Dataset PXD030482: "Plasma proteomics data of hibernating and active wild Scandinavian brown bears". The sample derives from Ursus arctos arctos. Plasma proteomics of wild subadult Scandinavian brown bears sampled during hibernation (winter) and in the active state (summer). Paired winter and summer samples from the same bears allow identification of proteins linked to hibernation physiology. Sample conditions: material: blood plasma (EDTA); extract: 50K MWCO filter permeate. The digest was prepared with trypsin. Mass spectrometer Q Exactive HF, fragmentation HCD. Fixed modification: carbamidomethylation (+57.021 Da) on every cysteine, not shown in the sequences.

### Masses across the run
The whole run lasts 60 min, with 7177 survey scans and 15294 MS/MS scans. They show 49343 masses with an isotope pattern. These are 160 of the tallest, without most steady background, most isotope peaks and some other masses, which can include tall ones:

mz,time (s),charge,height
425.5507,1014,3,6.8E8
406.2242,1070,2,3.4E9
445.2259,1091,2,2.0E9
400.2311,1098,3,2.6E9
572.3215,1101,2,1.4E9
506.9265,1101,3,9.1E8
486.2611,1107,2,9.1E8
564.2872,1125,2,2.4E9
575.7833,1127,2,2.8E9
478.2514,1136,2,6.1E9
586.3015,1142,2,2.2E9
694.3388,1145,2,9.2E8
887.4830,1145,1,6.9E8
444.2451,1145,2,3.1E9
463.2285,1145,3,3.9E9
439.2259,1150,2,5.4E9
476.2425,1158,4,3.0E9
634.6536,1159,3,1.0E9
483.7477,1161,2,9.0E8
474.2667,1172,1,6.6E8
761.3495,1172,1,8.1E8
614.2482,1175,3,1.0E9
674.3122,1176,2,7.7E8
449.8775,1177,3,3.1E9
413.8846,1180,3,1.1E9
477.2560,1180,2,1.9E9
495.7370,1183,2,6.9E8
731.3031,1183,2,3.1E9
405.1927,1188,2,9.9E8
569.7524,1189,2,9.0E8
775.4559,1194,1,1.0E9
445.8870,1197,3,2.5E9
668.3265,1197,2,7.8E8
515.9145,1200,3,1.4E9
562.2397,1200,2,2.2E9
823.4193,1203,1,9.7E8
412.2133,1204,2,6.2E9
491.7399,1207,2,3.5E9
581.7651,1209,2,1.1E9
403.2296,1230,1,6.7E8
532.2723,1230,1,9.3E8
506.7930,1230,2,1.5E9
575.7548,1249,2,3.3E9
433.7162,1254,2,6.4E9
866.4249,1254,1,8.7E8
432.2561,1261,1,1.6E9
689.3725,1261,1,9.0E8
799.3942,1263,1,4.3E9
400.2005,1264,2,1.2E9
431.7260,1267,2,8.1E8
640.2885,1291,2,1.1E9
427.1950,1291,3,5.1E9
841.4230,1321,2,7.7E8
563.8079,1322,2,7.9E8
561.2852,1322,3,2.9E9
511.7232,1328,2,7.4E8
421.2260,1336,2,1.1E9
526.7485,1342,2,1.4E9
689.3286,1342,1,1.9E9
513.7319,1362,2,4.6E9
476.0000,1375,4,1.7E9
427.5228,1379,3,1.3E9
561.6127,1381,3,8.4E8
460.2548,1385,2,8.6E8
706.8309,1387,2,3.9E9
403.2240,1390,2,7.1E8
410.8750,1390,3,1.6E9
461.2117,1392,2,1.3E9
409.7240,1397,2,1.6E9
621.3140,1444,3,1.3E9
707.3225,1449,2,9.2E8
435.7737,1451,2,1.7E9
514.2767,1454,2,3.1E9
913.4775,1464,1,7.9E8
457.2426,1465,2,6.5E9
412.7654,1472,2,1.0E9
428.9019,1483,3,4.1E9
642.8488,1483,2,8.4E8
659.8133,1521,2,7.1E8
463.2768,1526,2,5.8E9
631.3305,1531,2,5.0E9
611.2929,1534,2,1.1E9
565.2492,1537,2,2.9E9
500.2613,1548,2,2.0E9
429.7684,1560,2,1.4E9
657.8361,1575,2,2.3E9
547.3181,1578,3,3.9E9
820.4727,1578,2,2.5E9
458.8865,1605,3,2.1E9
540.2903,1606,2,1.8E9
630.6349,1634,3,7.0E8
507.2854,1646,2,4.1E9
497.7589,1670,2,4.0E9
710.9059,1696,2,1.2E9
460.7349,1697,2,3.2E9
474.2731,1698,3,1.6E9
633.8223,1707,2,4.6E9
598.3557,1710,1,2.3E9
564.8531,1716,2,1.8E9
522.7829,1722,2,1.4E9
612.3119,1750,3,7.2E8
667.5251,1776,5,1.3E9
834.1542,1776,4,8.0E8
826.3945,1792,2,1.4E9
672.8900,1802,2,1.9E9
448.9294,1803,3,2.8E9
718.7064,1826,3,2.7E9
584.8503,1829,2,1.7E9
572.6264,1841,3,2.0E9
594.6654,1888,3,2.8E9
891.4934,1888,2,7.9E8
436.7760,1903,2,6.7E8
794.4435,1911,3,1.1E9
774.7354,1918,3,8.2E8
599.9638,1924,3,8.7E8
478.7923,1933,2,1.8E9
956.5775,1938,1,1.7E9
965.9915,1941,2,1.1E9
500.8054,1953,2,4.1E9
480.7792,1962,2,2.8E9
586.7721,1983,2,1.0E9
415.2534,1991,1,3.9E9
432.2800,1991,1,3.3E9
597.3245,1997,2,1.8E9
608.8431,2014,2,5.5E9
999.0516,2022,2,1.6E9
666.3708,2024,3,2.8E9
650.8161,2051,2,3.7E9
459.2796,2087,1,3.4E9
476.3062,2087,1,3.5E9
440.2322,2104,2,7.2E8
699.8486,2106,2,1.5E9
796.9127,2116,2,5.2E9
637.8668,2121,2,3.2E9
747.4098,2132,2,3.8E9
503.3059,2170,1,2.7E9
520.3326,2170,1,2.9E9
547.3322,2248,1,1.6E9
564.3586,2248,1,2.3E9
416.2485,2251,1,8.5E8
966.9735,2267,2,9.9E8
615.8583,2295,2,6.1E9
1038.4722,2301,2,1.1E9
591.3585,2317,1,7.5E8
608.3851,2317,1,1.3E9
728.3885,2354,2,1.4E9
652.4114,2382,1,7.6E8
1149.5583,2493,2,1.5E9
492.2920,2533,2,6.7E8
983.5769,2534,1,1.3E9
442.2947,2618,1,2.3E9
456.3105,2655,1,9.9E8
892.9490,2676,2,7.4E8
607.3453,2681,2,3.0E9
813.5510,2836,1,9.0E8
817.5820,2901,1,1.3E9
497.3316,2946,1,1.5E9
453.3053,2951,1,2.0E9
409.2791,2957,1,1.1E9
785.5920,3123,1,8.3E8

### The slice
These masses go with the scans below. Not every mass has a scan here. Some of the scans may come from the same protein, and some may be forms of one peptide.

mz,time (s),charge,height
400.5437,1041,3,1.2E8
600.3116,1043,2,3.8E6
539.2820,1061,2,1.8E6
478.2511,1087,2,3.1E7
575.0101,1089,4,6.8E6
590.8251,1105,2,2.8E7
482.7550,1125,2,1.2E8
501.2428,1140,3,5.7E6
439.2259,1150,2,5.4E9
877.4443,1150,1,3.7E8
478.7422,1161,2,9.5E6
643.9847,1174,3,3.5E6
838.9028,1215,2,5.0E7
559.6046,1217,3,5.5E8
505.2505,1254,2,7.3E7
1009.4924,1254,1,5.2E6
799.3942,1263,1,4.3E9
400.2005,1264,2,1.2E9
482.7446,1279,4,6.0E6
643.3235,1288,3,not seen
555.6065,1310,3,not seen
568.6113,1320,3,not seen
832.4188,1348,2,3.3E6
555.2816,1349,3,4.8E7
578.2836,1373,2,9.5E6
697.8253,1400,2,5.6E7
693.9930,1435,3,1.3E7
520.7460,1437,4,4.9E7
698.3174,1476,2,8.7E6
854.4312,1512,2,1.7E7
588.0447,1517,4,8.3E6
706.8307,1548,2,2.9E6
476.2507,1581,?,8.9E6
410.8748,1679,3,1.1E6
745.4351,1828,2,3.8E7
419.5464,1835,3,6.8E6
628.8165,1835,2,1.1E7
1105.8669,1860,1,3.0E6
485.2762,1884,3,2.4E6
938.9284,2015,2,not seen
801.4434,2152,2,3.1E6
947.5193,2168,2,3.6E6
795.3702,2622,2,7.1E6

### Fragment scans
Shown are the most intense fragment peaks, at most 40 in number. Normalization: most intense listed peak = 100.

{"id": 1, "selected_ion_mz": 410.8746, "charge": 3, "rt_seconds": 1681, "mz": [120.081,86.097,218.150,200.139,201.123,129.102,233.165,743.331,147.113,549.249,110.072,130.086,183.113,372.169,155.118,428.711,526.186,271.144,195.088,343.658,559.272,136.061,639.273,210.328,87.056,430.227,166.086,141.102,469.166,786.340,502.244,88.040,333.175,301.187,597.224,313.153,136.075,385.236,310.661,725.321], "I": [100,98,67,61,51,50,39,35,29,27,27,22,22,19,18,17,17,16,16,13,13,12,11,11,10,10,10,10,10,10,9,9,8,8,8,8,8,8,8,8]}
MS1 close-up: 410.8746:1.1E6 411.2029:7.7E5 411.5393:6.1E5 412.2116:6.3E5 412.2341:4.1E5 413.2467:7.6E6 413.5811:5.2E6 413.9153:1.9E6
Suggested sequence: NLFLGHTDDAK
P(correct): 99%
Source protein: Haptoglobin (A0A452S2W8, Ursus americanus)
Fragment annotation: 86.097 [immonium L/I], 87.056 [a1], 88.040 [immonium D], 110.072 [immonium H], 120.081 [immonium F], 129.102 [y1-H2O], 130.086 [y1-NH3], 147.113 [y1], 195.088 [internal GH], 200.139 [a2], 201.123 [y2-NH3], 218.150 [y2], 333.175 [y3], 343.658 [y6^2+], 372.169 [y7^2+], 428.711 [y8^2+], 469.166 [internal HTDD], 502.244 [y9^2+], 549.249 [y5], 725.321 [y7-H2O], 743.331 [y7]

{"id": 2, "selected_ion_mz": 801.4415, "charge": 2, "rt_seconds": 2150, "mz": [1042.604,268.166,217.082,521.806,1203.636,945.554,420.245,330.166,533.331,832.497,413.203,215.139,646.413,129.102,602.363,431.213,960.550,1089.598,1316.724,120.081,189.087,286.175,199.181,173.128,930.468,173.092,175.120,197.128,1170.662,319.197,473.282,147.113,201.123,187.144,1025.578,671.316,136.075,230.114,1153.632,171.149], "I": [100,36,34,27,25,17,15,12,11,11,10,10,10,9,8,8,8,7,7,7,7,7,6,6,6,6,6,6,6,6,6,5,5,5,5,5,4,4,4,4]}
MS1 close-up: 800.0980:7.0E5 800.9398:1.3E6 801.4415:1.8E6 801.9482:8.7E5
Suggested sequence: ATLINEQWLLTTAK
P(correct): 90%
Source protein: Haptoglobin (A0A452S2W8, Ursus americanus)
Fragment annotation: 129.102 [y1-H2O], 147.113 [y1], 173.092 [b2], 201.123 [y2-NH3], 268.166 [b3-H2O], 286.175 [b3], 319.197 [y3], 420.245 [y4], 533.331 [y5], 646.413 [y6], 832.497 [y7], 960.550 [y8], 1089.598 [y9], 1203.636 [y10], 1316.724 [y11]

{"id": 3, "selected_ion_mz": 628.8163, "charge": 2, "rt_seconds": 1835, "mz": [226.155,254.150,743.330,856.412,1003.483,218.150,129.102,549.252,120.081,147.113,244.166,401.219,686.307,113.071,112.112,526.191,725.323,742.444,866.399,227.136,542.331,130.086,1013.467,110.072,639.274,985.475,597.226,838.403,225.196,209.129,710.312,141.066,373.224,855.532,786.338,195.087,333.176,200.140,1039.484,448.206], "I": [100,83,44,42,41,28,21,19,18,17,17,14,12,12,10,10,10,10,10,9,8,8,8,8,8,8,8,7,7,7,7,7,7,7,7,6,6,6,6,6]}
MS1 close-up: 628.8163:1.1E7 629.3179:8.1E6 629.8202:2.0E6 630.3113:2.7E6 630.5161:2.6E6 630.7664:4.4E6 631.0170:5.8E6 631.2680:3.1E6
Compared with scan 1, the neutral mass is about 26.02 Da heavier. Recurring here: that scan's y1, y2, y3, y5 and y7.
Suggested sequence: [Delta:H(2)C(2)]-NLFLGHTDDAK
P(correct): 90%
Source protein: Haptoglobin (A0A452S2W8, Ursus americanus)
Fragment annotation: 110.072 [immonium H], 113.071 [a1], 120.081 [immonium F], 129.102 [y1-H2O], 130.086 [y1-NH3], 141.066 [b1], 147.113 [y1], 195.087 [internal GH], 200.140 [y2-H2O], 218.150 [y2], 226.155 [a2], 254.150 [b2], 333.176 [y3], 373.224 [a3], 401.219 [b3], 448.206 [y4], 549.252 [y5], 686.307 [y6], 725.323 [y7-H2O], 743.330 [y7], 838.403 [y8-H2O], 856.412 [y8], 985.475 [y9-H2O], 1003.483 [y9], 1039.484 [b9]

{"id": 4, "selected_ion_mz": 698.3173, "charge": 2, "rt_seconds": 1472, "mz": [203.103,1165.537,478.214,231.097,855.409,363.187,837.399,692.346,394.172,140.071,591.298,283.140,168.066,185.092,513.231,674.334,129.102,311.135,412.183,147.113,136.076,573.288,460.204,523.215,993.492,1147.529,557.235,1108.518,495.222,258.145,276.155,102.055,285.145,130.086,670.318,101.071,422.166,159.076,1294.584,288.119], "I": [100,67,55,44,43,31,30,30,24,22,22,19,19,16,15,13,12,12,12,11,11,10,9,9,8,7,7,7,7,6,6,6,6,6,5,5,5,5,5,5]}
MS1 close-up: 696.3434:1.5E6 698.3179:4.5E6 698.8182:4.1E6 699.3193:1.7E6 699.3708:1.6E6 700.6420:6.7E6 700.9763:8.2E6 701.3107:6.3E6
Suggested sequence: TEGDGVYTLN[Ammonia-loss]SEK
P(correct): 75%
Alternatives: none of these (confidence 25%)
Source protein: Haptoglobin (A0A452S2W8, Ursus americanus), if the peptide is right
Fragment annotation: 102.055 [immonium E], 129.102 [y1-H2O], 130.086 [y1-NH3], 136.076 [immonium Y], 147.113 [y1], 203.103 [a2], 231.097 [b2], 258.145 [y2-H2O], 276.155 [y2], 288.119 [b3], 363.187 [y3], 460.204 [y4], 573.288 [y5], 674.334 [y6], 837.399 [y7], 993.492 [y9], 1108.518 [y10], 1147.529 [y11-H2O], 1165.537 [y11], 1294.584 [y12]

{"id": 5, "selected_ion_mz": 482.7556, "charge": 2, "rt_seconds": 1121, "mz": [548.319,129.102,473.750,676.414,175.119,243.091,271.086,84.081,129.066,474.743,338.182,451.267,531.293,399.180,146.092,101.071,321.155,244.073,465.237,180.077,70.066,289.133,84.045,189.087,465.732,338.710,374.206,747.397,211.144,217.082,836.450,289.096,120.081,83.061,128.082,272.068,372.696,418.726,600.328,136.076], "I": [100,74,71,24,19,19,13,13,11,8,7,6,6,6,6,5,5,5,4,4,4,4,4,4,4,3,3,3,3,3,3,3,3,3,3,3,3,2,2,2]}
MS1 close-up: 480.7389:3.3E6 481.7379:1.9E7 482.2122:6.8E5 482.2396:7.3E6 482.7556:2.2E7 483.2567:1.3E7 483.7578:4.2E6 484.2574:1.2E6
Suggested sequence: QCKPLYR
P(correct): 99%
Source protein: Haptoglobin (A0A452S2W8, Ursus americanus)
Fragment annotation: 70.066 [immonium P], 84.045 [immonium Q-NH3], 84.081 [immonium K-NH3], 101.071 [a1], 136.076 [immonium Y], 175.119 [y1], 211.144 [internal PL], 271.086 [b2-H2O], 272.068 [b2-NH3], 289.096 [b2], 289.133 [internal CK], 321.155 [y2-NH3], 338.182 [y2], 338.710 [y5^2+], 374.206 [internal PLY], 399.180 [b3-H2O], 418.726 [y6^2+], 451.267 [y3], 473.750 [precursor-H2O^2+], 531.293 [y4-NH3], 548.319 [y4], 676.414 [y5], 836.450 [y6]

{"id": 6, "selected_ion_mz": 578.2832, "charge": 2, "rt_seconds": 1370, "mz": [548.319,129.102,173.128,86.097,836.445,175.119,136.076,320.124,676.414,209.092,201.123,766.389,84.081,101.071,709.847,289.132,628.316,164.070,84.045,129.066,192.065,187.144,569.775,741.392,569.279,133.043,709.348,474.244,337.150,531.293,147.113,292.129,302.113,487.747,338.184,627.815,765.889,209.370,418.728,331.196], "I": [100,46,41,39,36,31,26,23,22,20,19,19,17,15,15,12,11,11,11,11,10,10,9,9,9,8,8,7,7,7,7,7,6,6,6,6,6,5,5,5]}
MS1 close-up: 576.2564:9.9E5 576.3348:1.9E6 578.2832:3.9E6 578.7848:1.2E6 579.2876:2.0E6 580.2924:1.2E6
Against scan 5, the neutral mass is about 191.06 Da heavier. The peaks in common include that scan's y1, y2, y4, y5, y6 and y6^2+.
Suggested sequence: [Formyl]-YQCKPLYR
P(correct): 85%
Alternatives: none of these (confidence 15%)
Source protein: Haptoglobin (A0A452S2W8, Ursus americanus)
Fragment annotation: 84.045 [immonium Q-NH3], 84.081 [immonium K-NH3], 86.097 [immonium L/I], 101.071 [immonium Q], 133.043 [immonium C(cam)], 136.076 [immonium Y], 164.070 [a1], 175.119 [y1], 192.065 [b1], 289.132 [internal CK], 292.129 [a2], 302.113 [b2-H2O], 320.124 [b2], 338.184 [y2], 418.728 [y6^2+], 474.244 [y7-NH3^2+], 531.293 [y4-NH3], 548.319 [y4], 569.279 [precursor-H2O^2+], 569.775 [precursor-NH3^2+], 676.414 [y5], 836.445 [y6]

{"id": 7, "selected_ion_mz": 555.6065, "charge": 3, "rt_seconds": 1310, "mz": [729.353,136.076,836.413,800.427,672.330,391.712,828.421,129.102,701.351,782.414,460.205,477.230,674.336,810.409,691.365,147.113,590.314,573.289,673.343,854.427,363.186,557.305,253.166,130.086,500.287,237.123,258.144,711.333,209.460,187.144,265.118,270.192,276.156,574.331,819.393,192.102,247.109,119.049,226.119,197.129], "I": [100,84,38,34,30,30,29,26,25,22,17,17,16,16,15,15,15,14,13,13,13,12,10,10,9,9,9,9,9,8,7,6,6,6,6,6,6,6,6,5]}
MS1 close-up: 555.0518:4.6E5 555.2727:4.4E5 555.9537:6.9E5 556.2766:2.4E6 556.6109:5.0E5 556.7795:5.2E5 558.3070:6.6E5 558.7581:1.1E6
Suggested sequence: unidentified

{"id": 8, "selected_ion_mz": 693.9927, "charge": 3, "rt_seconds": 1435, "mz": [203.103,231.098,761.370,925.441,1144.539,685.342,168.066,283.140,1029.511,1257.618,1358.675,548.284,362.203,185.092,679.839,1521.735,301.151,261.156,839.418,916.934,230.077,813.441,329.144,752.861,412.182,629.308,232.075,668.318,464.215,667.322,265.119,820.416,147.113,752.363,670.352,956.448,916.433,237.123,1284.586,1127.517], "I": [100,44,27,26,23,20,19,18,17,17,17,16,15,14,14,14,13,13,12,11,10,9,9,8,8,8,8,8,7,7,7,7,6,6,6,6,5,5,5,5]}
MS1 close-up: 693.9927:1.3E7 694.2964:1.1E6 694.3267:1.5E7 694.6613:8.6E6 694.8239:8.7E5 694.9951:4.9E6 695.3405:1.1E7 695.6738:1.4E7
Suggested sequence: TEGDGVYTLN[Deamidated]SEKHWTNK
P(correct): 99%
Source protein: Haptoglobin (A0A452S2W8, Ursus americanus)
Fragment annotation: 147.113 [y1], 203.103 [a2], 230.077 [internal GDG], 231.098 [b2], 237.123 [internal YT-CO], 261.156 [y2], 265.119 [internal YT], 329.144 [internal GDGV], 362.203 [y3], 548.284 [y4], 668.318 [y5-NH3], 679.839 [y11^2+], 685.342 [y5], 752.363 [y12-H2O^2+], 752.861 [y12-NH3^2+], 761.370 [y12^2+], 813.441 [y6], 839.418 [y14^2+], 916.433 [y16-H2O^2+], 916.934 [y16-NH3^2+], 925.441 [y16^2+], 1029.511 [y8], 1127.517 [y9-NH3], 1144.539 [y9], 1257.618 [y10], 1358.675 [y11], 1521.735 [y12]

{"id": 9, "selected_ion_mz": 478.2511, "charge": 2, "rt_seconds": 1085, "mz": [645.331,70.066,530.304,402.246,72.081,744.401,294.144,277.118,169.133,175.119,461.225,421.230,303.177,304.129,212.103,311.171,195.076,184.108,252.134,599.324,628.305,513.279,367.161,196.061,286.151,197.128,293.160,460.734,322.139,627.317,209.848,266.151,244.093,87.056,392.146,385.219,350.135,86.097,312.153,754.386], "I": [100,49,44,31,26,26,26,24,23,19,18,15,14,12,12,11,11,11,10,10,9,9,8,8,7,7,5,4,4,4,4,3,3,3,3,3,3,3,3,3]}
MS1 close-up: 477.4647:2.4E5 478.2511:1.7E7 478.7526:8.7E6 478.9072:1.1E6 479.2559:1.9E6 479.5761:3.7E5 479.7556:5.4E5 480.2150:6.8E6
Suggested sequence: NPVDQVQR
P(correct): 99%
Source protein: Haptoglobin (A0A452S2W8, Ursus americanus)
Fragment annotation: 70.066 [immonium P], 72.081 [immonium V], 87.056 [a1], 169.133 [internal PV-CO], 175.119 [y1], 184.108 [a2], 195.076 [b2-NH3], 197.128 [internal PV], 212.103 [b2], 244.093 [internal DQ], 286.151 [y2-NH3], 293.160 [b3-H2O], 294.144 [b3-NH3], 303.177 [y2], 311.171 [b3], 312.153 [internal PVD], 385.219 [y3-NH3], 402.246 [y3], 421.230 [y7^2+], 513.279 [y4-NH3], 530.304 [y4], 627.317 [y5-H2O], 628.305 [y5-NH3], 645.331 [y5], 744.401 [y6]

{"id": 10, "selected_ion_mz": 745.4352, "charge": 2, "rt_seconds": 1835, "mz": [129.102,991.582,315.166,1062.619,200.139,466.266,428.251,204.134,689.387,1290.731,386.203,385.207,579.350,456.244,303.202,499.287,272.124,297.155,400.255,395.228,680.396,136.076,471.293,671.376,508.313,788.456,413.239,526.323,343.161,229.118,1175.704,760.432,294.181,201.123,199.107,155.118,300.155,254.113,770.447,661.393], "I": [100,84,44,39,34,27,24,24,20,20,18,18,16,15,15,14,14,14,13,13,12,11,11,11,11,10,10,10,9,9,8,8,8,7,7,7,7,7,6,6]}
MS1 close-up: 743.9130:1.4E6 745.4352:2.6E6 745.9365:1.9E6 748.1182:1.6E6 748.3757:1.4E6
Suggested sequence: AKDIAPTLTLYVGK
P(correct): 99%
Source protein: Haptoglobin (A0A452S2W8, Ursus americanus)
Fragment annotation: 129.102 [y1-H2O], 136.076 [immonium Y], 199.107 [internal PT], 200.139 [b2], 201.123 [internal DI-CO], 204.134 [y2], 229.118 [internal DI], 297.155 [b3-H2O], 300.155 [internal DIA], 303.202 [y3], 315.166 [b3], 400.255 [a4], 413.239 [internal PTLT], 428.251 [b4], 466.266 [y4], 471.293 [a5], 499.287 [b5], 526.323 [internal PTLTL], 579.350 [y5], 680.396 [y6], 689.387 [internal PTLTLY], 991.582 [y9], 1062.619 [y10], 1175.704 [y11], 1290.731 [y12]

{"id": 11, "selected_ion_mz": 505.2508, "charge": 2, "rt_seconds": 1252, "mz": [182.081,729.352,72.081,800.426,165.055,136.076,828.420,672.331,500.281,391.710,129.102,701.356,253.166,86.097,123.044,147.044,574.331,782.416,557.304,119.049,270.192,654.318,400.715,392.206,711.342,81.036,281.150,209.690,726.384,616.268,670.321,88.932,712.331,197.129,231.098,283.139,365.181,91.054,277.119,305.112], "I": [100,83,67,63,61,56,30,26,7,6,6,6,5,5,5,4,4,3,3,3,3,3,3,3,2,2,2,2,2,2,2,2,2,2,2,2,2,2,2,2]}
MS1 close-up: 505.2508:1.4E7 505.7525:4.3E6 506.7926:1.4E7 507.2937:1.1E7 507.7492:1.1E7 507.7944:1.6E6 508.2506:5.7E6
Suggested sequence: LRTEGDGVY
P(correct): 99%
Source protein: Haptoglobin (A0A452S2W8, Ursus americanus)
Fragment annotation: 72.081 [immonium V], 86.097 [immonium L/I], 136.076 [immonium Y], 182.081 [y1], 231.098 [internal TE], 253.166 [b2-NH3], 270.192 [b2], 281.150 [y2], 365.181 [b7^2+], 500.281 [b4], 557.304 [b5], 654.318 [b6-H2O], 672.331 [b6], 701.356 [a7], 711.342 [b7-H2O], 712.331 [b7-NH3], 729.352 [b7], 800.426 [a8], 828.420 [b8]

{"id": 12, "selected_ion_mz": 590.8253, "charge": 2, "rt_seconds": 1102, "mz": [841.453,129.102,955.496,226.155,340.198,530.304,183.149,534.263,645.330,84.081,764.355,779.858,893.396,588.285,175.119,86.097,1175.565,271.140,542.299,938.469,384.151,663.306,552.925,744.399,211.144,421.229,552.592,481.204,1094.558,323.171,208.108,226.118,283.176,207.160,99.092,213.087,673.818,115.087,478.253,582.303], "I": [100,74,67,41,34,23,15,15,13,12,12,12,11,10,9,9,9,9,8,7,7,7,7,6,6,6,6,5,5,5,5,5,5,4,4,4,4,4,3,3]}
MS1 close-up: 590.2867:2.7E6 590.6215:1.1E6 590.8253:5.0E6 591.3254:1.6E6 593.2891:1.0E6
Relative to scan 9, the neutral mass is about 225.15 Da heavier. Shared peaks include scan 9's y1, y4, y5, y6 and y7^2+.
Suggested sequence: PKNPVDQVQR
P(correct): 99%
Source protein: Haptoglobin (A0A452S2W8, Ursus americanus)
Fragment annotation: 84.081 [immonium K-NH3], 175.119 [y1], 226.155 [b2], 323.171 [y5^2+], 340.198 [b3], 421.229 [y7^2+], 478.253 [y8^2+], 530.304 [y4], 542.299 [y9^2+], 645.330 [y5], 744.399 [y6], 841.453 [y7], 938.469 [y8-NH3], 955.496 [y8]

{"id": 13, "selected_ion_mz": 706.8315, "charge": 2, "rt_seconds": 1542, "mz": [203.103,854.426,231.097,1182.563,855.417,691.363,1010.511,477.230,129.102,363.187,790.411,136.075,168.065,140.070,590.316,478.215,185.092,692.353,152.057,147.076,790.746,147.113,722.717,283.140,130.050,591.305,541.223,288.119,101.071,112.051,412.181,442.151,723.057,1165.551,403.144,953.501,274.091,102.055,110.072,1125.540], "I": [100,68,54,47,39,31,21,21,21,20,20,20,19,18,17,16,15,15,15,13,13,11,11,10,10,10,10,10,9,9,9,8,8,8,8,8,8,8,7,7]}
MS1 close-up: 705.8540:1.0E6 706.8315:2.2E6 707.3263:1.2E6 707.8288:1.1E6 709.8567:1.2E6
Against scan 8, the neutral mass is about 667.31 Da lighter. Shared peaks include that scan's b2 and y1. Shifted by that mass: scan 8's y9 to 477.230 (y4 here), y10 to 590.316 (y5 here), y11 to 691.363 (y6 here), y12 to 854.426 (y7 here).
Suggested sequence: TEGDGVYTLNSEK
P(correct): 99%
Source protein: Haptoglobin (A0A452S2W8, Ursus americanus)
Fragment annotation: 102.055 [immonium E], 129.102 [y1-H2O], 136.075 [immonium Y], 147.113 [y1], 203.103 [a2], 231.097 [b2], 288.119 [b3], 363.187 [y3], 403.144 [b4], 477.230 [y4], 541.223 [b6-H2O], 590.316 [y5], 691.363 [y6], 854.426 [y7], 953.501 [y8], 1010.511 [y9], 1125.540 [y10], 1182.563 [y11]

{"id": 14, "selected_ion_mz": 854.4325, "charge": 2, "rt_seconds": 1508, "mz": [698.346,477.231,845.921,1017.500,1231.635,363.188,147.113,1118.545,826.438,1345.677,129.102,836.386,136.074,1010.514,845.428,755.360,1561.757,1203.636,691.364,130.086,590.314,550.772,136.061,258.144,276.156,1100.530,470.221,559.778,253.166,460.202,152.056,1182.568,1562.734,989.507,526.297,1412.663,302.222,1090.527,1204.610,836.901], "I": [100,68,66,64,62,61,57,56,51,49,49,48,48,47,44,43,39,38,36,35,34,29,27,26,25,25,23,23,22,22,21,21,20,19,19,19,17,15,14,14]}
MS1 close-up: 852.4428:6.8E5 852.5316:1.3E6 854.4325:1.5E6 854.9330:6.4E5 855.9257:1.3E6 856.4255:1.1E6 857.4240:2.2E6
Against scan 13, this peptide measures about 295.20 Da heavier. Recurring here: that scan's y1, y3, y4, y5, y6, y9 and y11. Shifted by that mass: that scan's b2 to 526.297 (b4 here), b4 to 698.346 (b6 here).
Suggested sequence: [Delta:H(2)C(2)]-LRTEGDGVYTLNSEK
P(correct): 70%
Alternatives: none of these (confidence 30%)
Source protein: Haptoglobin (A0A452S2W8, Ursus americanus), if the peptide is right
Fragment annotation: 129.102 [y1-H2O], 130.086 [y1-NH3], 136.074 [immonium Y], 147.113 [y1], 258.144 [y2-H2O], 276.156 [y2], 363.188 [y3], 460.202 [y4-NH3], 477.231 [y4], 526.297 [b4], 550.772 [b10-H2O^2+], 559.778 [b10^2+], 590.314 [y5], 691.364 [y6], 698.346 [b6], 755.360 [b7], 845.428 [precursor-H2O^2+], 845.921 [precursor-NH3^2+], 989.507 [a9], 1010.514 [y9], 1017.500 [b9], 1100.530 [b10-H2O], 1118.545 [b10], 1182.568 [y11], 1203.636 [a11], 1231.635 [b11], 1345.677 [b12], 1412.663 [y13], 1561.757 [b14]

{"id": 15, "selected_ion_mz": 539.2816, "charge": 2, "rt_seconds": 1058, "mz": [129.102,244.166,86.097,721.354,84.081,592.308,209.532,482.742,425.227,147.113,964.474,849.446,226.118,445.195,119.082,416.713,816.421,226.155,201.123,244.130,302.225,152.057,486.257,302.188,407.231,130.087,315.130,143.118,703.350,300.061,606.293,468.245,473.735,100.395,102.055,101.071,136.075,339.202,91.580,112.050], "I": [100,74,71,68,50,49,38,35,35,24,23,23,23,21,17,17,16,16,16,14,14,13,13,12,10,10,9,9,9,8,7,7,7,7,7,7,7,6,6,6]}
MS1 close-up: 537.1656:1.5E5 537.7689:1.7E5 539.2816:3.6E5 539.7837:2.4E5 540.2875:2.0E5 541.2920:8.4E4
Suggested sequence: LDKEGQYPK
P(correct): 99%
Source protein: Complement C3 (C3, A0A8M1FPW0, Ursus maritimus)
Fragment annotation: 84.081 [immonium K-NH3], 86.097 [immonium L/I], 101.071 [immonium Q], 102.055 [immonium E], 129.102 [y1-H2O], 130.087 [y1-NH3], 136.075 [immonium Y], 147.113 [y1], 201.123 [a2], 226.155 [y2-H2O], 244.130 [internal DK], 244.166 [y2], 315.130 [internal EGQ], 339.202 [b3-H2O], 407.231 [y3], 416.713 [y7-NH3^2+], 425.227 [y7^2+], 468.245 [b4-H2O], 473.735 [y8-H2O^2+], 482.742 [y8^2+], 486.257 [b4], 592.308 [y5], 721.354 [y6], 849.446 [y7], 964.474 [y8]

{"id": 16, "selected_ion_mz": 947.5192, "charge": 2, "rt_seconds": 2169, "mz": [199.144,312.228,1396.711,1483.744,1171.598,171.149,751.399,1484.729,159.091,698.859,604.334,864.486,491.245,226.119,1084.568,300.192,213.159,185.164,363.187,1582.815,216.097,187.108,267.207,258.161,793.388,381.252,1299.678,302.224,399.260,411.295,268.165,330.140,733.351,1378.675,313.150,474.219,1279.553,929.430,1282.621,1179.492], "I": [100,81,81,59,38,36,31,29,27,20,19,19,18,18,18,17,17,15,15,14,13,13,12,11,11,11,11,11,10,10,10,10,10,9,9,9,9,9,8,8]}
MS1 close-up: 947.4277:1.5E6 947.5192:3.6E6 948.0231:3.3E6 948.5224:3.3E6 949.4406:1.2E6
Suggested sequence: VVLVSPQSGYLFIQTDK
P(correct): 99%
Source protein: Complement C3 (C3, A0A8M1FPW0, Ursus maritimus)
Fragment annotation: 171.149 [a2], 185.164 [internal VL-CO], 187.108 [internal VS], 199.144 [b2], 213.159 [internal VL], 216.097 [internal QS], 226.119 [internal PQ], 300.192 [internal LVS], 312.228 [b3], 313.150 [internal SPQ], 363.187 [y3], 399.260 [internal VLVS], 411.295 [b4], 474.219 [y4-NH3], 491.245 [y4], 604.334 [y5], 698.859 [y12^2+], 751.399 [y6], 864.486 [y7], 1084.568 [y9], 1171.598 [y10], 1282.621 [y11-NH3], 1396.711 [y12], 1483.744 [y13], 1582.815 [y14]

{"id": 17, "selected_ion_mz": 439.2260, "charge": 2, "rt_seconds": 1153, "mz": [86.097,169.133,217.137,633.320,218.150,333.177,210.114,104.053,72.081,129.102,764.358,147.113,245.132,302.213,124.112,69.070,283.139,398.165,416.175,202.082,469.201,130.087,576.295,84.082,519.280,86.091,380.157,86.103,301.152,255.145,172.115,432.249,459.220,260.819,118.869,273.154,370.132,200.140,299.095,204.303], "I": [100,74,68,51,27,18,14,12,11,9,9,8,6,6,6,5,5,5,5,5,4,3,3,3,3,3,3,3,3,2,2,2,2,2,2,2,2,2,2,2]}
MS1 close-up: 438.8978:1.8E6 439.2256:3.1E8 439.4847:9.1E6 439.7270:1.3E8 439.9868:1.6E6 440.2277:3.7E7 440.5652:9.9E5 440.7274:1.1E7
Suggested sequence: IMGGSVDAK
P(correct): 99%
Source protein: Haptoglobin (A0A452S2W8, Ursus americanus)
Fragment annotation: 72.081 [immonium V], 84.082 [immonium K-NH3], 86.097 [immonium L/I], 104.053 [immonium M], 129.102 [y1-H2O], 130.087 [y1-NH3], 147.113 [y1], 200.140 [y2-H2O], 202.082 [internal GGS], 217.137 [a2], 218.150 [y2], 245.132 [b2], 301.152 [internal GGSV], 333.177 [y3], 432.249 [y4], 519.280 [y5], 576.295 [y6], 633.320 [y7], 764.358 [y8]

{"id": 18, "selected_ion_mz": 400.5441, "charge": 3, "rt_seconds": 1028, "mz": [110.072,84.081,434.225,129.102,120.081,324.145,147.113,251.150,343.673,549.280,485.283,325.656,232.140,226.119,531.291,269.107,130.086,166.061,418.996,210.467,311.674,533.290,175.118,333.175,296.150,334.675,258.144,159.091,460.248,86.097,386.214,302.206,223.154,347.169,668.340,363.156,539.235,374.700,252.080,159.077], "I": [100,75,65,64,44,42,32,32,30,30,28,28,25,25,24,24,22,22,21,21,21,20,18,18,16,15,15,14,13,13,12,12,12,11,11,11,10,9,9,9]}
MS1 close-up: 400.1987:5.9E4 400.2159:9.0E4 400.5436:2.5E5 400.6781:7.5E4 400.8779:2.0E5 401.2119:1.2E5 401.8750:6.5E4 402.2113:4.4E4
Suggested sequence: HWTNKVTGEK
P(correct): 99%
Source protein: Haptoglobin (A0A452S2W8, Ursus americanus)
Fragment annotation: 84.081 [immonium K-NH3], 110.072 [immonium H], 129.102 [y1-H2O], 130.086 [y1-NH3], 147.113 [y1], 159.091 [immonium W], 258.144 [y2-H2O], 296.150 [a2], 324.145 [b2], 325.656 [b5-NH3^2+], 333.175 [y3], 374.700 [b6-H2O^2+], 434.225 [y4], 533.290 [y5], 539.235 [b4]

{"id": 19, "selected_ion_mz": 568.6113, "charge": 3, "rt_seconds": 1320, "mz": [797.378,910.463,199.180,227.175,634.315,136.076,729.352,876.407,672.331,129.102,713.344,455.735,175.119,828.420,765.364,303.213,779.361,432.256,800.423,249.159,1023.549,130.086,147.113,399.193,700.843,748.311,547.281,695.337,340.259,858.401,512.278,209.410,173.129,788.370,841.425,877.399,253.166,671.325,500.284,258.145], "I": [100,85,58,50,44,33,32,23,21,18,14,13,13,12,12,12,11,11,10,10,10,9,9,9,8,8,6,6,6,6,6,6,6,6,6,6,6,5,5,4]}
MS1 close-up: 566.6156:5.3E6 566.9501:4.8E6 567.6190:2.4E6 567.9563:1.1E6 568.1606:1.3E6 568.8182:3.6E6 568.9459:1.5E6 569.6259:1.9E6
Suggested sequence: LRTEGDGVYTLNSEK, carrying a sodium ion in place of a proton (+21.982 Da) at an undetermined site
P(correct): 40%
Alternatives: none of these (confidence 60%)
Source protein: Haptoglobin (A0A452S2W8, Ursus americanus), if the peptide is right
Fragment annotation: 129.102 [y1-H2O], 130.086 [y1-NH3], 136.076 [immonium Y], 147.113 [y1], 253.166 [b2-NH3], 500.284 [b4], 672.331 [b6], 695.337 [y6-H2O], 713.344 [y6], 729.352 [b7], 779.361 [b14^2+], 800.423 [a8], 828.420 [b8], 858.401 [y7-H2O], 876.407 [y7]

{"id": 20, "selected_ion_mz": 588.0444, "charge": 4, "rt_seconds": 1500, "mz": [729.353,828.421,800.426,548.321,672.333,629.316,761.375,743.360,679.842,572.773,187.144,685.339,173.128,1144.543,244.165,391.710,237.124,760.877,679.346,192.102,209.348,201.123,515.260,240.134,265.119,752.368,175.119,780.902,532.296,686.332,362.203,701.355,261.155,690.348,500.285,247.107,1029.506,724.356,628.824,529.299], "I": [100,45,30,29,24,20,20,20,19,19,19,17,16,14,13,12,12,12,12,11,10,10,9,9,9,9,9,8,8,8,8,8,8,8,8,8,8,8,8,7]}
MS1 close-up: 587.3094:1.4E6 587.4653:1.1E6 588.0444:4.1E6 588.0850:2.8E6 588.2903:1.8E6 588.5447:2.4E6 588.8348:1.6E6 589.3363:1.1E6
Compared with scan 8, this peptide measures about 269.19 Da heavier. The peaks in common include that scan's y2, y3, y5, y8, y9, y11^2+ and y12^2+. Moved by the same mass: that scan's b2 to 500.285 (b4 here).
Suggested sequence: LRTEGDGVYTLN[Deamidated]SEKHWTNK
P(correct): 98%
Source protein: Haptoglobin (A0A452S2W8, Ursus americanus)
Fragment annotation: 237.124 [internal YT-CO], 247.107 [internal YT-H2O], 261.155 [y2], 265.119 [internal YT], 362.203 [y3], 500.285 [b4], 515.260 [y8^2+], 572.773 [y9^2+], 629.316 [y10^2+], 672.333 [b6], 679.842 [y11^2+], 685.339 [y5], 701.355 [a7], 729.353 [b7], 752.368 [y12-H2O^2+], 761.375 [y12^2+], 800.426 [a8], 828.421 [b8], 1029.506 [y8], 1144.543 [y9]

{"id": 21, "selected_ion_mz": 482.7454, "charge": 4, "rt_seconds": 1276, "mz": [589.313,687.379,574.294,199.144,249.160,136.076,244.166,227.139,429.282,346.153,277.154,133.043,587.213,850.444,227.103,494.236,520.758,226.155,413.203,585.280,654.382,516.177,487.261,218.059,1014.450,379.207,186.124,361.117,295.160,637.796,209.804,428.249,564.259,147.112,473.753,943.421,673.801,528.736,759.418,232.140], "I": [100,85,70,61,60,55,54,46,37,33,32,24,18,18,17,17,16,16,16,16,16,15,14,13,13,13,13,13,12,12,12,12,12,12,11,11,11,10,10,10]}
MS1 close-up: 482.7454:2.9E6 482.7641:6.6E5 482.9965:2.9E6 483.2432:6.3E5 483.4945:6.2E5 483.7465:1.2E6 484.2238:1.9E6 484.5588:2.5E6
Suggested sequence: [Delta:H(2)C(2)]-VTGEKLPECEAVCGKPK
P(correct): 80%
Alternatives: none of these (confidence 20%)
Source protein: Haptoglobin (A0A452S2W8, Ursus americanus), if the peptide is right
Fragment annotation: 133.043 [immonium C(cam)], 147.112 [y1], 199.144 [a2], 226.155 [y2-H2O], 227.139 [b2], 244.166 [y2], 295.160 [y5^2+], 346.153 [internal CGK], 361.117 [internal CEA], 413.203 [b4], 428.249 [internal GEKL], 429.282 [y4], 516.177 [internal PECE], 520.758 [b9^2+], 585.280 [b10^2+], 587.213 [internal PECEA], 589.313 [y5], 637.796 [y11^2+], 654.382 [b6], 759.418 [y7]

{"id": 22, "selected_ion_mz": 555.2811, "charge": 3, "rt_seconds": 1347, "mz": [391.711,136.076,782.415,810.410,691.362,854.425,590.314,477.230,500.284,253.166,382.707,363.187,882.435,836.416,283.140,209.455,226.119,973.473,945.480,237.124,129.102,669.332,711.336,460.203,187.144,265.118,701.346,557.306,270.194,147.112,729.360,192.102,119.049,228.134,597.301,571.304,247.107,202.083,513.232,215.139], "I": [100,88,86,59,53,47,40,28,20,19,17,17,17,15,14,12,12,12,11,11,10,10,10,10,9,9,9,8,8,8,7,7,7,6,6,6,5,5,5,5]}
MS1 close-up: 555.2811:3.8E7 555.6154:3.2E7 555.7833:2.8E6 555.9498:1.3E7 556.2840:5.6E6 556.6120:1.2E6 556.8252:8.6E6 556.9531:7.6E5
Against scan 13, the neutral mass is about 251.17 Da heavier. Shared peaks include scan 13's y1, y3, y4, y5, y6 and y7.
Suggested sequence: LRTEGD[Dehydrated]GVYTLNSEK
P(correct): 85%
Alternatives: none of these (confidence 15%)
Source protein: Haptoglobin (A0A452S2W8, Ursus americanus)
Fragment annotation: 129.102 [y1-H2O], 136.076 [immonium Y], 147.112 [y1], 187.144 [internal TL-CO], 202.083 [internal NS], 215.139 [internal TL], 228.134 [internal LN], 237.124 [internal YT-CO], 247.107 [internal YT-H2O], 253.166 [b2-NH3], 265.118 [internal YT], 270.194 [b2], 363.187 [y3], 460.203 [y4-NH3], 477.230 [y4], 500.284 [b4], 557.306 [b5], 590.314 [y5], 691.362 [y6], 711.336 [b7], 782.415 [a8], 810.410 [b8], 836.416 [y7-H2O], 854.425 [y7], 945.480 [a9], 973.473 [b9]

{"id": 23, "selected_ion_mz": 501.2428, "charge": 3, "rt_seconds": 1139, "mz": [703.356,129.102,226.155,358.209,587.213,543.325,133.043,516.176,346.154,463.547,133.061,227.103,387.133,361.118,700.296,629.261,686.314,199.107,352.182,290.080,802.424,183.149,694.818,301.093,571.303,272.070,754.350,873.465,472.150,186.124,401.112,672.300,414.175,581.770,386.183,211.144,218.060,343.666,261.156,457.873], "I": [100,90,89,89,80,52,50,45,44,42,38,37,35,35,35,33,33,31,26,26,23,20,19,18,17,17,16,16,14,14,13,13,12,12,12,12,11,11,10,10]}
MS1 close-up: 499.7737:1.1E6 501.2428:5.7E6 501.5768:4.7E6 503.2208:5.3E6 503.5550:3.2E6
Suggested sequence: LPECEAVCGKPKN
P(correct): 99%
Source protein: Haptoglobin (A0A452S2W8, Ursus americanus)
Fragment annotation: 133.043 [immonium C(cam)], 133.061 [y1], 183.149 [a2], 186.124 [internal GK], 199.107 [internal PE-CO], 211.144 [b2], 218.060 [internal CG], 226.155 [internal KP], 227.103 [internal PE], 261.156 [y2], 272.070 [internal EC-H2O], 290.080 [internal EC], 343.666 [y6-NH3^2+], 346.154 [internal CGK], 352.182 [y6^2+], 358.209 [y3], 361.118 [internal CEA], 387.133 [internal PEC], 463.547 [y12^3+], 516.176 [internal PECE], 543.325 [y5], 581.770 [y10^2+], 587.213 [internal PECEA], 629.261 [b5], 672.300 [a6], 694.818 [y12^2+], 700.296 [b6], 703.356 [y6], 802.424 [y7], 873.465 [y8]

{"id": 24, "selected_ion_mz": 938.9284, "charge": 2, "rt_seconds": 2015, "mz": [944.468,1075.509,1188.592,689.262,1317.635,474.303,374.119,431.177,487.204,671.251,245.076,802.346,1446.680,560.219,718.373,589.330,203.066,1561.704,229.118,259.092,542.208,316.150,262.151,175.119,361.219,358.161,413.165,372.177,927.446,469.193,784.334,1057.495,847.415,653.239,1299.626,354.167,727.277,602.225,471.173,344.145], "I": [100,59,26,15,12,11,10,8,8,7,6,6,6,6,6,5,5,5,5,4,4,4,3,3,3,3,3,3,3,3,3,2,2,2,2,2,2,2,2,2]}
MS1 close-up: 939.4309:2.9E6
Suggested sequence: SDLDEEIMPEEDIVSR
P(correct): 99%
Source protein: Complement C3 (C3, A0A8M1FPW0, Ursus maritimus)
Fragment annotation: 175.119 [y1], 203.066 [b2], 229.118 [internal DL], 245.076 [internal DE], 259.092 [internal EE], 262.151 [y2], 316.150 [b3], 344.145 [internal DLD], 354.167 [internal EEI-H2O], 358.161 [internal LDE], 361.219 [y3], 372.177 [internal EEI], 374.119 [internal DEE], 413.165 [b4-H2O], 431.177 [b4], 471.173 [internal PEED], 474.303 [y4], 487.204 [internal LDEE], 542.208 [b5-H2O], 560.219 [b5], 589.330 [y5], 671.251 [b6-H2O], 689.262 [b6], 718.373 [y6], 784.334 [b7-H2O], 802.346 [b7], 847.415 [y7], 927.446 [y8-NH3], 944.468 [y8], 1057.495 [y9-H2O], 1075.509 [y9], 1188.592 [y10], 1299.626 [y11-H2O], 1317.635 [y11], 1446.680 [y12], 1561.704 [y13]

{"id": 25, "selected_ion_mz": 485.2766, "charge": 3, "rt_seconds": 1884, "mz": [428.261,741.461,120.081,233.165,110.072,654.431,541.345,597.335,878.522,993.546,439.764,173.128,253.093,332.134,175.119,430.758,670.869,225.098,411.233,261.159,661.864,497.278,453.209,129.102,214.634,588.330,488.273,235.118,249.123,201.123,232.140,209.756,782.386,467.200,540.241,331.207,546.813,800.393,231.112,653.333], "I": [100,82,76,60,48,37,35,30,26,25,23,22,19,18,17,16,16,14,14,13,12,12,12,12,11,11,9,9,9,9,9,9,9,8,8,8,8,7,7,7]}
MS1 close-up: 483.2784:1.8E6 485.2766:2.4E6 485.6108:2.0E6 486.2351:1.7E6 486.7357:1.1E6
Suggested sequence: IFTVDHSLLPVGR
P(correct): 99%
Source protein: Complement C3 (C3, A0A8M1FPW0, Ursus maritimus)
Fragment annotation: 110.072 [immonium H], 120.081 [immonium F], 173.128 [internal TV-CO], 175.119 [y1], 201.123 [internal TV], 214.634 [y4^2+], 225.098 [internal HS], 231.112 [internal FT-H2O], 232.140 [y2], 233.165 [a2], 249.123 [internal FT], 253.093 [internal DH], 261.159 [b2], 331.207 [y3], 411.233 [y4-NH3], 428.261 [y4], 430.758 [y8-H2O^2+], 439.764 [y8^2+], 453.209 [internal TVDH], 488.273 [y9-H2O^2+], 497.278 [y9^2+], 541.345 [y5], 546.813 [y10^2+], 588.330 [y11-H2O^2+], 597.335 [y11^2+], 654.431 [y6], 661.864 [y12-H2O^2+], 670.869 [y12^2+], 741.461 [y7], 782.386 [b7-H2O], 800.393 [b7], 878.522 [y8], 993.546 [y9]

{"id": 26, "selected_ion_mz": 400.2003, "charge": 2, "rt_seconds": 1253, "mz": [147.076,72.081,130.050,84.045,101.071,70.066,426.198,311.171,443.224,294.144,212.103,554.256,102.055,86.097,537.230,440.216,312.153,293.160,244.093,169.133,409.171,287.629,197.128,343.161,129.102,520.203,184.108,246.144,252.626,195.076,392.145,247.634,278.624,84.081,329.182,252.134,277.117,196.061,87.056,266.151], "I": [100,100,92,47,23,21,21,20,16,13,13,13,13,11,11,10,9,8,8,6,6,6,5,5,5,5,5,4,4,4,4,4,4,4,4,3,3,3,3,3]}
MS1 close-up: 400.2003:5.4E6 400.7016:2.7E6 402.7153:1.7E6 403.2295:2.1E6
Against scan 9, the neutral mass is about 156.10 Da lighter. The peaks in common include that scan's b2 and b3. Moved by the same mass: scan 9's y2 to 147.076 (y1 here), y3 to 246.144 (y2 here).
Suggested sequence: NPVDQVQ
P(correct): 98%
Source protein: Haptoglobin (A0A452S2W8, Ursus americanus)
Fragment annotation: 70.066 [immonium P], 72.081 [immonium V], 84.045 [immonium Q-NH3], 87.056 [a1], 101.071 [immonium Q], 130.050 [y1-NH3], 147.076 [y1], 169.133 [internal PV-CO], 184.108 [a2], 195.076 [b2-NH3], 197.128 [internal PV], 212.103 [b2], 244.093 [internal DQ], 246.144 [y2], 293.160 [b3-H2O], 294.144 [b3-NH3], 311.171 [b3], 312.153 [internal PVD], 343.161 [internal VDQ], 409.171 [b4-NH3], 426.198 [b4], 440.216 [internal PVDQ], 537.230 [b5-NH3], 554.256 [b5]

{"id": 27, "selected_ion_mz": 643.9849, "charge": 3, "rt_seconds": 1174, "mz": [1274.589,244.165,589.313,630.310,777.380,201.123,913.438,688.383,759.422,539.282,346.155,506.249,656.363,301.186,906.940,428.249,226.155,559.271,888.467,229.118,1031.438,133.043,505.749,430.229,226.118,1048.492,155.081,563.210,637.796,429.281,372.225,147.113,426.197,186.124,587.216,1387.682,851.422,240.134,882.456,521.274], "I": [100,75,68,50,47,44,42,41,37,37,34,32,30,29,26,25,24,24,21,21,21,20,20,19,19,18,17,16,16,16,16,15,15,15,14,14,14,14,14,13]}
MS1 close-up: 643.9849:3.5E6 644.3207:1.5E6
Suggested sequence: [Formyl]-VTGEKLPECEAVCGKPK
P(correct): 65%
Alternatives: VT[Formyl]GEKLPECEAVCGKPK (confidence 25%); none of these (confidence 10%)
Source protein: Haptoglobin (A0A452S2W8, Ursus americanus)
Fragment annotation under the best match: 133.043 [immonium C(cam)], 147.113 [y1], 186.124 [internal GK], 201.123 [a2], 226.155 [y2-H2O], 229.118 [b2], 244.165 [y2], 346.155 [internal CGK], 428.249 [internal GEKL], 429.281 [y4], 587.216 [internal PECEA], 589.313 [y5], 637.796 [y11^2+], 656.363 [b6], 688.383 [y6], 759.422 [y7], 851.422 [y15^2+], 882.456 [b8], 888.467 [y8], 1048.492 [y9], 1274.589 [y11], 1387.682 [y12]

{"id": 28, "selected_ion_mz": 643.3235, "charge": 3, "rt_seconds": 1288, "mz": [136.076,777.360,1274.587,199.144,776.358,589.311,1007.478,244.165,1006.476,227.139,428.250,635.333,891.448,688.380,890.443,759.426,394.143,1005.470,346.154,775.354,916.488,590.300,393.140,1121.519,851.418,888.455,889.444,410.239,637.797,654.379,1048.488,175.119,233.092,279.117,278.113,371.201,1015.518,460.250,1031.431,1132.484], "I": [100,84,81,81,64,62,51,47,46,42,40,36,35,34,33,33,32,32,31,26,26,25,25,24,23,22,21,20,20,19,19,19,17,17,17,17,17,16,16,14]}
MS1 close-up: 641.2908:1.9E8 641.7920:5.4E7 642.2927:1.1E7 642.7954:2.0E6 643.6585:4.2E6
Suggested sequence: [Delta:H(2)C(2)]-VTGEKLPECEAVCGKPK
P(correct): 75%
Alternatives: none of these (confidence 25%)
Source protein: Haptoglobin (A0A452S2W8, Ursus americanus), if the peptide is right
Fragment annotation: 199.144 [a2], 227.139 [b2], 244.165 [y2], 346.154 [internal CGK], 428.250 [internal GEKL], 589.311 [y5], 637.797 [y11^2+], 654.379 [b6], 688.380 [y6], 851.418 [y15^2+], 888.455 [y8], 1048.488 [y9], 1274.587 [y11]

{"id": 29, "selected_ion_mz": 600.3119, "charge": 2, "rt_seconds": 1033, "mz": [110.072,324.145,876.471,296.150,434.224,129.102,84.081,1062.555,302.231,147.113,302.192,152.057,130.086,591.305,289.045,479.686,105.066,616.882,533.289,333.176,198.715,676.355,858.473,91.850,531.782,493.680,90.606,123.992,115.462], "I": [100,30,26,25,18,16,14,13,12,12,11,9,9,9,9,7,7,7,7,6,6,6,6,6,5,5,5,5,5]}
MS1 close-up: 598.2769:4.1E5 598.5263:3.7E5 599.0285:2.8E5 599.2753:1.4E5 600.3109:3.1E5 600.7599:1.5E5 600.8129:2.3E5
The same neutral mass as scan 18, in a different charge state and at about the same time. Recurring here: that scan's b2, y1, y3, y4 and y5.
Suggested sequence: HWTNKVTGEK
P(correct): 99%
Source protein: Haptoglobin (A0A452S2W8, Ursus americanus)
Fragment annotation: 84.081 [immonium K-NH3], 110.072 [immonium H], 129.102 [y1-H2O], 130.086 [y1-NH3], 147.113 [y1], 296.150 [a2], 324.145 [b2], 333.176 [y3], 434.224 [y4], 531.782 [y9^2+], 533.289 [y5], 591.305 [precursor-H2O^2+], 858.473 [y8-H2O], 876.471 [y8], 1062.555 [y9]

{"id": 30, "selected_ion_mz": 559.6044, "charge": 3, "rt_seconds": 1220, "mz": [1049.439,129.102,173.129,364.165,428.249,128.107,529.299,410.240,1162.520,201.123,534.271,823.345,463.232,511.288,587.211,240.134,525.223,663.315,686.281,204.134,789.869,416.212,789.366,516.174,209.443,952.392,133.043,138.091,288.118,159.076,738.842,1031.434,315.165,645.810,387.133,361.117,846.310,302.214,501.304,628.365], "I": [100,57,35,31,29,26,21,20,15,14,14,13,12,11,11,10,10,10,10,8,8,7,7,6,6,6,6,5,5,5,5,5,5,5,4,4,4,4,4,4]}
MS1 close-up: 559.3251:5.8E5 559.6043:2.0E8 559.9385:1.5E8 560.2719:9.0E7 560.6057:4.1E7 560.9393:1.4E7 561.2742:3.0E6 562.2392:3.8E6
Suggested sequence: VTGEKLPECEAVCGK
P(correct): 99%
Source protein: Haptoglobin (A0A452S2W8, Ursus americanus)
Fragment annotation: 129.102 [y1-H2O], 133.043 [immonium C(cam)], 159.076 [internal TG], 173.129 [a2], 201.123 [b2], 204.134 [y2], 240.134 [b3-H2O], 288.118 [internal TGE], 315.165 [internal GEK], 361.117 [internal CEA], 364.165 [y3], 387.133 [internal PEC], 416.212 [internal TGEK], 428.249 [internal GEKL], 463.232 [y4], 516.174 [internal PECE], 525.223 [y9^2+], 534.271 [y5], 587.211 [internal PECEA], 628.365 [b6], 645.810 [y11^2+], 663.315 [y6], 686.281 [internal PECEAV], 738.842 [y13^2+], 789.366 [y14^2+], 789.869 [y14^2+ isotope], 823.345 [y7], 952.392 [y8], 1031.434 [y9-H2O], 1049.439 [y9], 1162.520 [y10]

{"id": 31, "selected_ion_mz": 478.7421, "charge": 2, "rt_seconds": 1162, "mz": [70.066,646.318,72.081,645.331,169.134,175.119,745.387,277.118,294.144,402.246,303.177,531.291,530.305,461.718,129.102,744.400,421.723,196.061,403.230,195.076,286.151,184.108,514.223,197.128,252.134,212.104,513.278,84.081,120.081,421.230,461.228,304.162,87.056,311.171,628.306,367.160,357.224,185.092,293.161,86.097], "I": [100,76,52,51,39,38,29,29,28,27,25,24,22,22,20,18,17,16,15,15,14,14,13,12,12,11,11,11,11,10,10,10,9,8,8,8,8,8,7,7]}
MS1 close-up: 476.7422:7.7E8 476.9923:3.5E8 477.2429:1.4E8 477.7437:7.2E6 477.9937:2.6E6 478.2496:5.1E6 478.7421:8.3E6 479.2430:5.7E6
Relative to scan 9, this peptide measures about 0.98 Da heavier. Recurring here: scan 9's b2, b3, y1, y2 and y3. Moved by the same mass, divided by the ion's charge: scan 9's y4 to 531.291, y5 to 646.318, y6 to 745.387, y7^2+ to 421.723.
Suggested sequence: NPVDQ[Deamidated]VQR
P(correct): 75%
Alternatives: NPVDQVQ[Deamidated]R (confidence 15%)
Source protein: Haptoglobin (A0A452S2W8, Ursus americanus)
Fragment annotation under the best match: 70.066 [immonium P], 72.081 [immonium V], 87.056 [a1], 169.134 [internal PV-CO], 175.119 [y1], 184.108 [a2], 195.076 [b2-NH3], 197.128 [internal PV], 212.104 [b2], 286.151 [y2-NH3], 293.161 [b3-H2O], 294.144 [b3-NH3], 303.177 [y2], 311.171 [b3], 402.246 [y3], 421.723 [y7^2+], 513.278 [y4-H2O], 531.291 [y4], 628.306 [y5-H2O], 646.318 [y5], 745.387 [y6]

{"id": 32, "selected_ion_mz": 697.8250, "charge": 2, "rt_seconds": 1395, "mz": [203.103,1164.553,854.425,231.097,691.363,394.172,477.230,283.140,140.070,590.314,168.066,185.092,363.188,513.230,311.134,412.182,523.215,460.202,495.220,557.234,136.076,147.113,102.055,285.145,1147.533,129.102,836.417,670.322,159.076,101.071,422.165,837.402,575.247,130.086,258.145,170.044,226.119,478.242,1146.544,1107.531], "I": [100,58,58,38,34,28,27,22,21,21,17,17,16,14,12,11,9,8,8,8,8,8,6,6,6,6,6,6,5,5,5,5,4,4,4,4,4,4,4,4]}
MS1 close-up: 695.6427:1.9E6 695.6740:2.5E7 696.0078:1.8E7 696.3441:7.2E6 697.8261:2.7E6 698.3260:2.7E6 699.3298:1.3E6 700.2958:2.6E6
Relative to scan 13, this peptide measures about 18.01 Da lighter. Shared peaks include that scan's b2, y1, y3, y4, y5, y6 and y7. Moved by the same mass: scan 13's y10 to 1107.531, y11 to 1164.553.
Suggested sequence: TEGD[Dehydrated]GVYTLNSEK
P(correct): 85%
Alternatives: none of these (confidence 15%)
Source protein: Haptoglobin (A0A452S2W8, Ursus americanus)
Fragment annotation: 102.055 [immonium E], 129.102 [y1-H2O], 130.086 [y1-NH3], 136.076 [immonium Y], 147.113 [y1], 203.103 [a2], 231.097 [b2], 258.145 [y2-H2O], 311.134 [internal GD[Dehydrated]GV], 363.188 [y3], 460.202 [y4-NH3], 477.230 [y4], 523.215 [b6-H2O], 590.314 [y5], 691.363 [y6], 836.417 [y7-H2O], 837.402 [y7-NH3], 854.425 [y7], 1107.531 [y10], 1146.544 [y11-H2O], 1147.533 [y11-NH3], 1164.553 [y11]

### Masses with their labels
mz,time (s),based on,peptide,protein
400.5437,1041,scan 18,HWTNKVTGEK,Haptoglobin (A0A452S2W8)
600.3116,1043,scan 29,HWTNKVTGEK,Haptoglobin (A0A452S2W8)
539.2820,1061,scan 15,LDKEGQYPK,Complement C3 (A0A8M1FPW0)
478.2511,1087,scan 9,NPVDQVQR,Haptoglobin (A0A452S2W8)
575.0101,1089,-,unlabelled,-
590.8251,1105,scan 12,PKNPVDQVQR,Haptoglobin (A0A452S2W8)
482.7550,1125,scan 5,QCKPLYR,Haptoglobin (A0A452S2W8)
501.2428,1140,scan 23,LPECEAVCGKPKN,Haptoglobin (A0A452S2W8)
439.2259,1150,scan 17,IMGGSVDAK,Haptoglobin (A0A452S2W8)
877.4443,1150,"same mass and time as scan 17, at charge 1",IMGGSVDAK,Haptoglobin (A0A452S2W8)
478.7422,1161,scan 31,NPVDQ[Deamidated]VQR (site uncertain),Haptoglobin (A0A452S2W8)
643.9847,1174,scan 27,[Formyl]-VTGEKLPECEAVCGKPK (site uncertain),Haptoglobin (A0A452S2W8)
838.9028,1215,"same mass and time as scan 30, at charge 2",VTGEKLPECEAVCGK,Haptoglobin (A0A452S2W8)
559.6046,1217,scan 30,VTGEKLPECEAVCGK,Haptoglobin (A0A452S2W8)
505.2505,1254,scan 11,LRTEGDGVY,Haptoglobin (A0A452S2W8)
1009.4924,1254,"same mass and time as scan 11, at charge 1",LRTEGDGVY,Haptoglobin (A0A452S2W8)
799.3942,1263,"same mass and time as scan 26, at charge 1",NPVDQVQ,Haptoglobin (A0A452S2W8)
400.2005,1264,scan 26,NPVDQVQ,Haptoglobin (A0A452S2W8)
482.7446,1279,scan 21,[Delta:H(2)C(2)]-VTGEKLPECEAVCGKPK (uncertain),"Haptoglobin (A0A452S2W8), if the peptide is right"
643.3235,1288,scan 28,[Delta:H(2)C(2)]-VTGEKLPECEAVCGKPK (uncertain),"Haptoglobin (A0A452S2W8), if the peptide is right"
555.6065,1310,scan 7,unlabelled,-
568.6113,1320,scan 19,"LRTEGDGVYTLNSEK, carrying a sodium ion in place of a proton (+21.982 Da) at an undetermined site (only a guess)","Haptoglobin (A0A452S2W8), if the peptide is right"
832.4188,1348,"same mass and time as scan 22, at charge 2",LRTEGD[Dehydrated]GVYTLNSEK,Haptoglobin (A0A452S2W8)
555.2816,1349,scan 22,LRTEGD[Dehydrated]GVYTLNSEK,Haptoglobin (A0A452S2W8)
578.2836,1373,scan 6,[Formyl]-YQCKPLYR,Haptoglobin (A0A452S2W8)
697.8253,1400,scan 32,TEGD[Dehydrated]GVYTLNSEK,Haptoglobin (A0A452S2W8)
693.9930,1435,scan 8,TEGDGVYTLN[Deamidated]SEKHWTNK,Haptoglobin (A0A452S2W8)
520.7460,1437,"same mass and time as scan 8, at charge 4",TEGDGVYTLN[Deamidated]SEKHWTNK,Haptoglobin (A0A452S2W8)
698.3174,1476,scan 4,TEGDGVYTLN[Ammonia-loss]SEK (uncertain),"Haptoglobin (A0A452S2W8), if the peptide is right"
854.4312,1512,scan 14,[Delta:H(2)C(2)]-LRTEGDGVYTLNSEK (uncertain),"Haptoglobin (A0A452S2W8), if the peptide is right"
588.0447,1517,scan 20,LRTEGDGVYTLN[Deamidated]SEKHWTNK,Haptoglobin (A0A452S2W8)
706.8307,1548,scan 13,TEGDGVYTLNSEK,Haptoglobin (A0A452S2W8)
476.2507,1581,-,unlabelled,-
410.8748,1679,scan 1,NLFLGHTDDAK,Haptoglobin (A0A452S2W8)
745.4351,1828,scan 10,AKDIAPTLTLYVGK,Haptoglobin (A0A452S2W8)
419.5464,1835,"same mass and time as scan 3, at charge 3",[Delta:H(2)C(2)]-NLFLGHTDDAK,Haptoglobin (A0A452S2W8)
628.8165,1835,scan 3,[Delta:H(2)C(2)]-NLFLGHTDDAK,Haptoglobin (A0A452S2W8)
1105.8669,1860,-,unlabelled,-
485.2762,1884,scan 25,IFTVDHSLLPVGR,Complement C3 (A0A8M1FPW0)
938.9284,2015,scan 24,SDLDEEIMPEEDIVSR,Complement C3 (A0A8M1FPW0)
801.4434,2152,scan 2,ATLINEQWLLTTAK,Haptoglobin (A0A452S2W8)
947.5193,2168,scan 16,VVLVSPQSGYLFIQTDK,Complement C3 (A0A8M1FPW0)
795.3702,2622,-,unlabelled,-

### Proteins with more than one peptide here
- Scans 1, 2, 3, 5, 6, 8, 9, 10, 11, 12, 13, 17, 18, 20, 22, 23, 26, 27, 29, 30, 31 and 32: 18 peptides of Haptoglobin (A0A452S2W8, Ursus americanus). These scans cover residues 49-110 and 129-167 of its 346 residues. Scans 4, 14, 19, 21 and 28 may belong here too.
- Scans 15, 16, 24 and 25: 4 peptides of Complement C3 (C3, A0A8M1FPW0, Ursus maritimus). These scans cover residues 120-136, 149-161, 679-687 and 750-765 of its 1663 residues.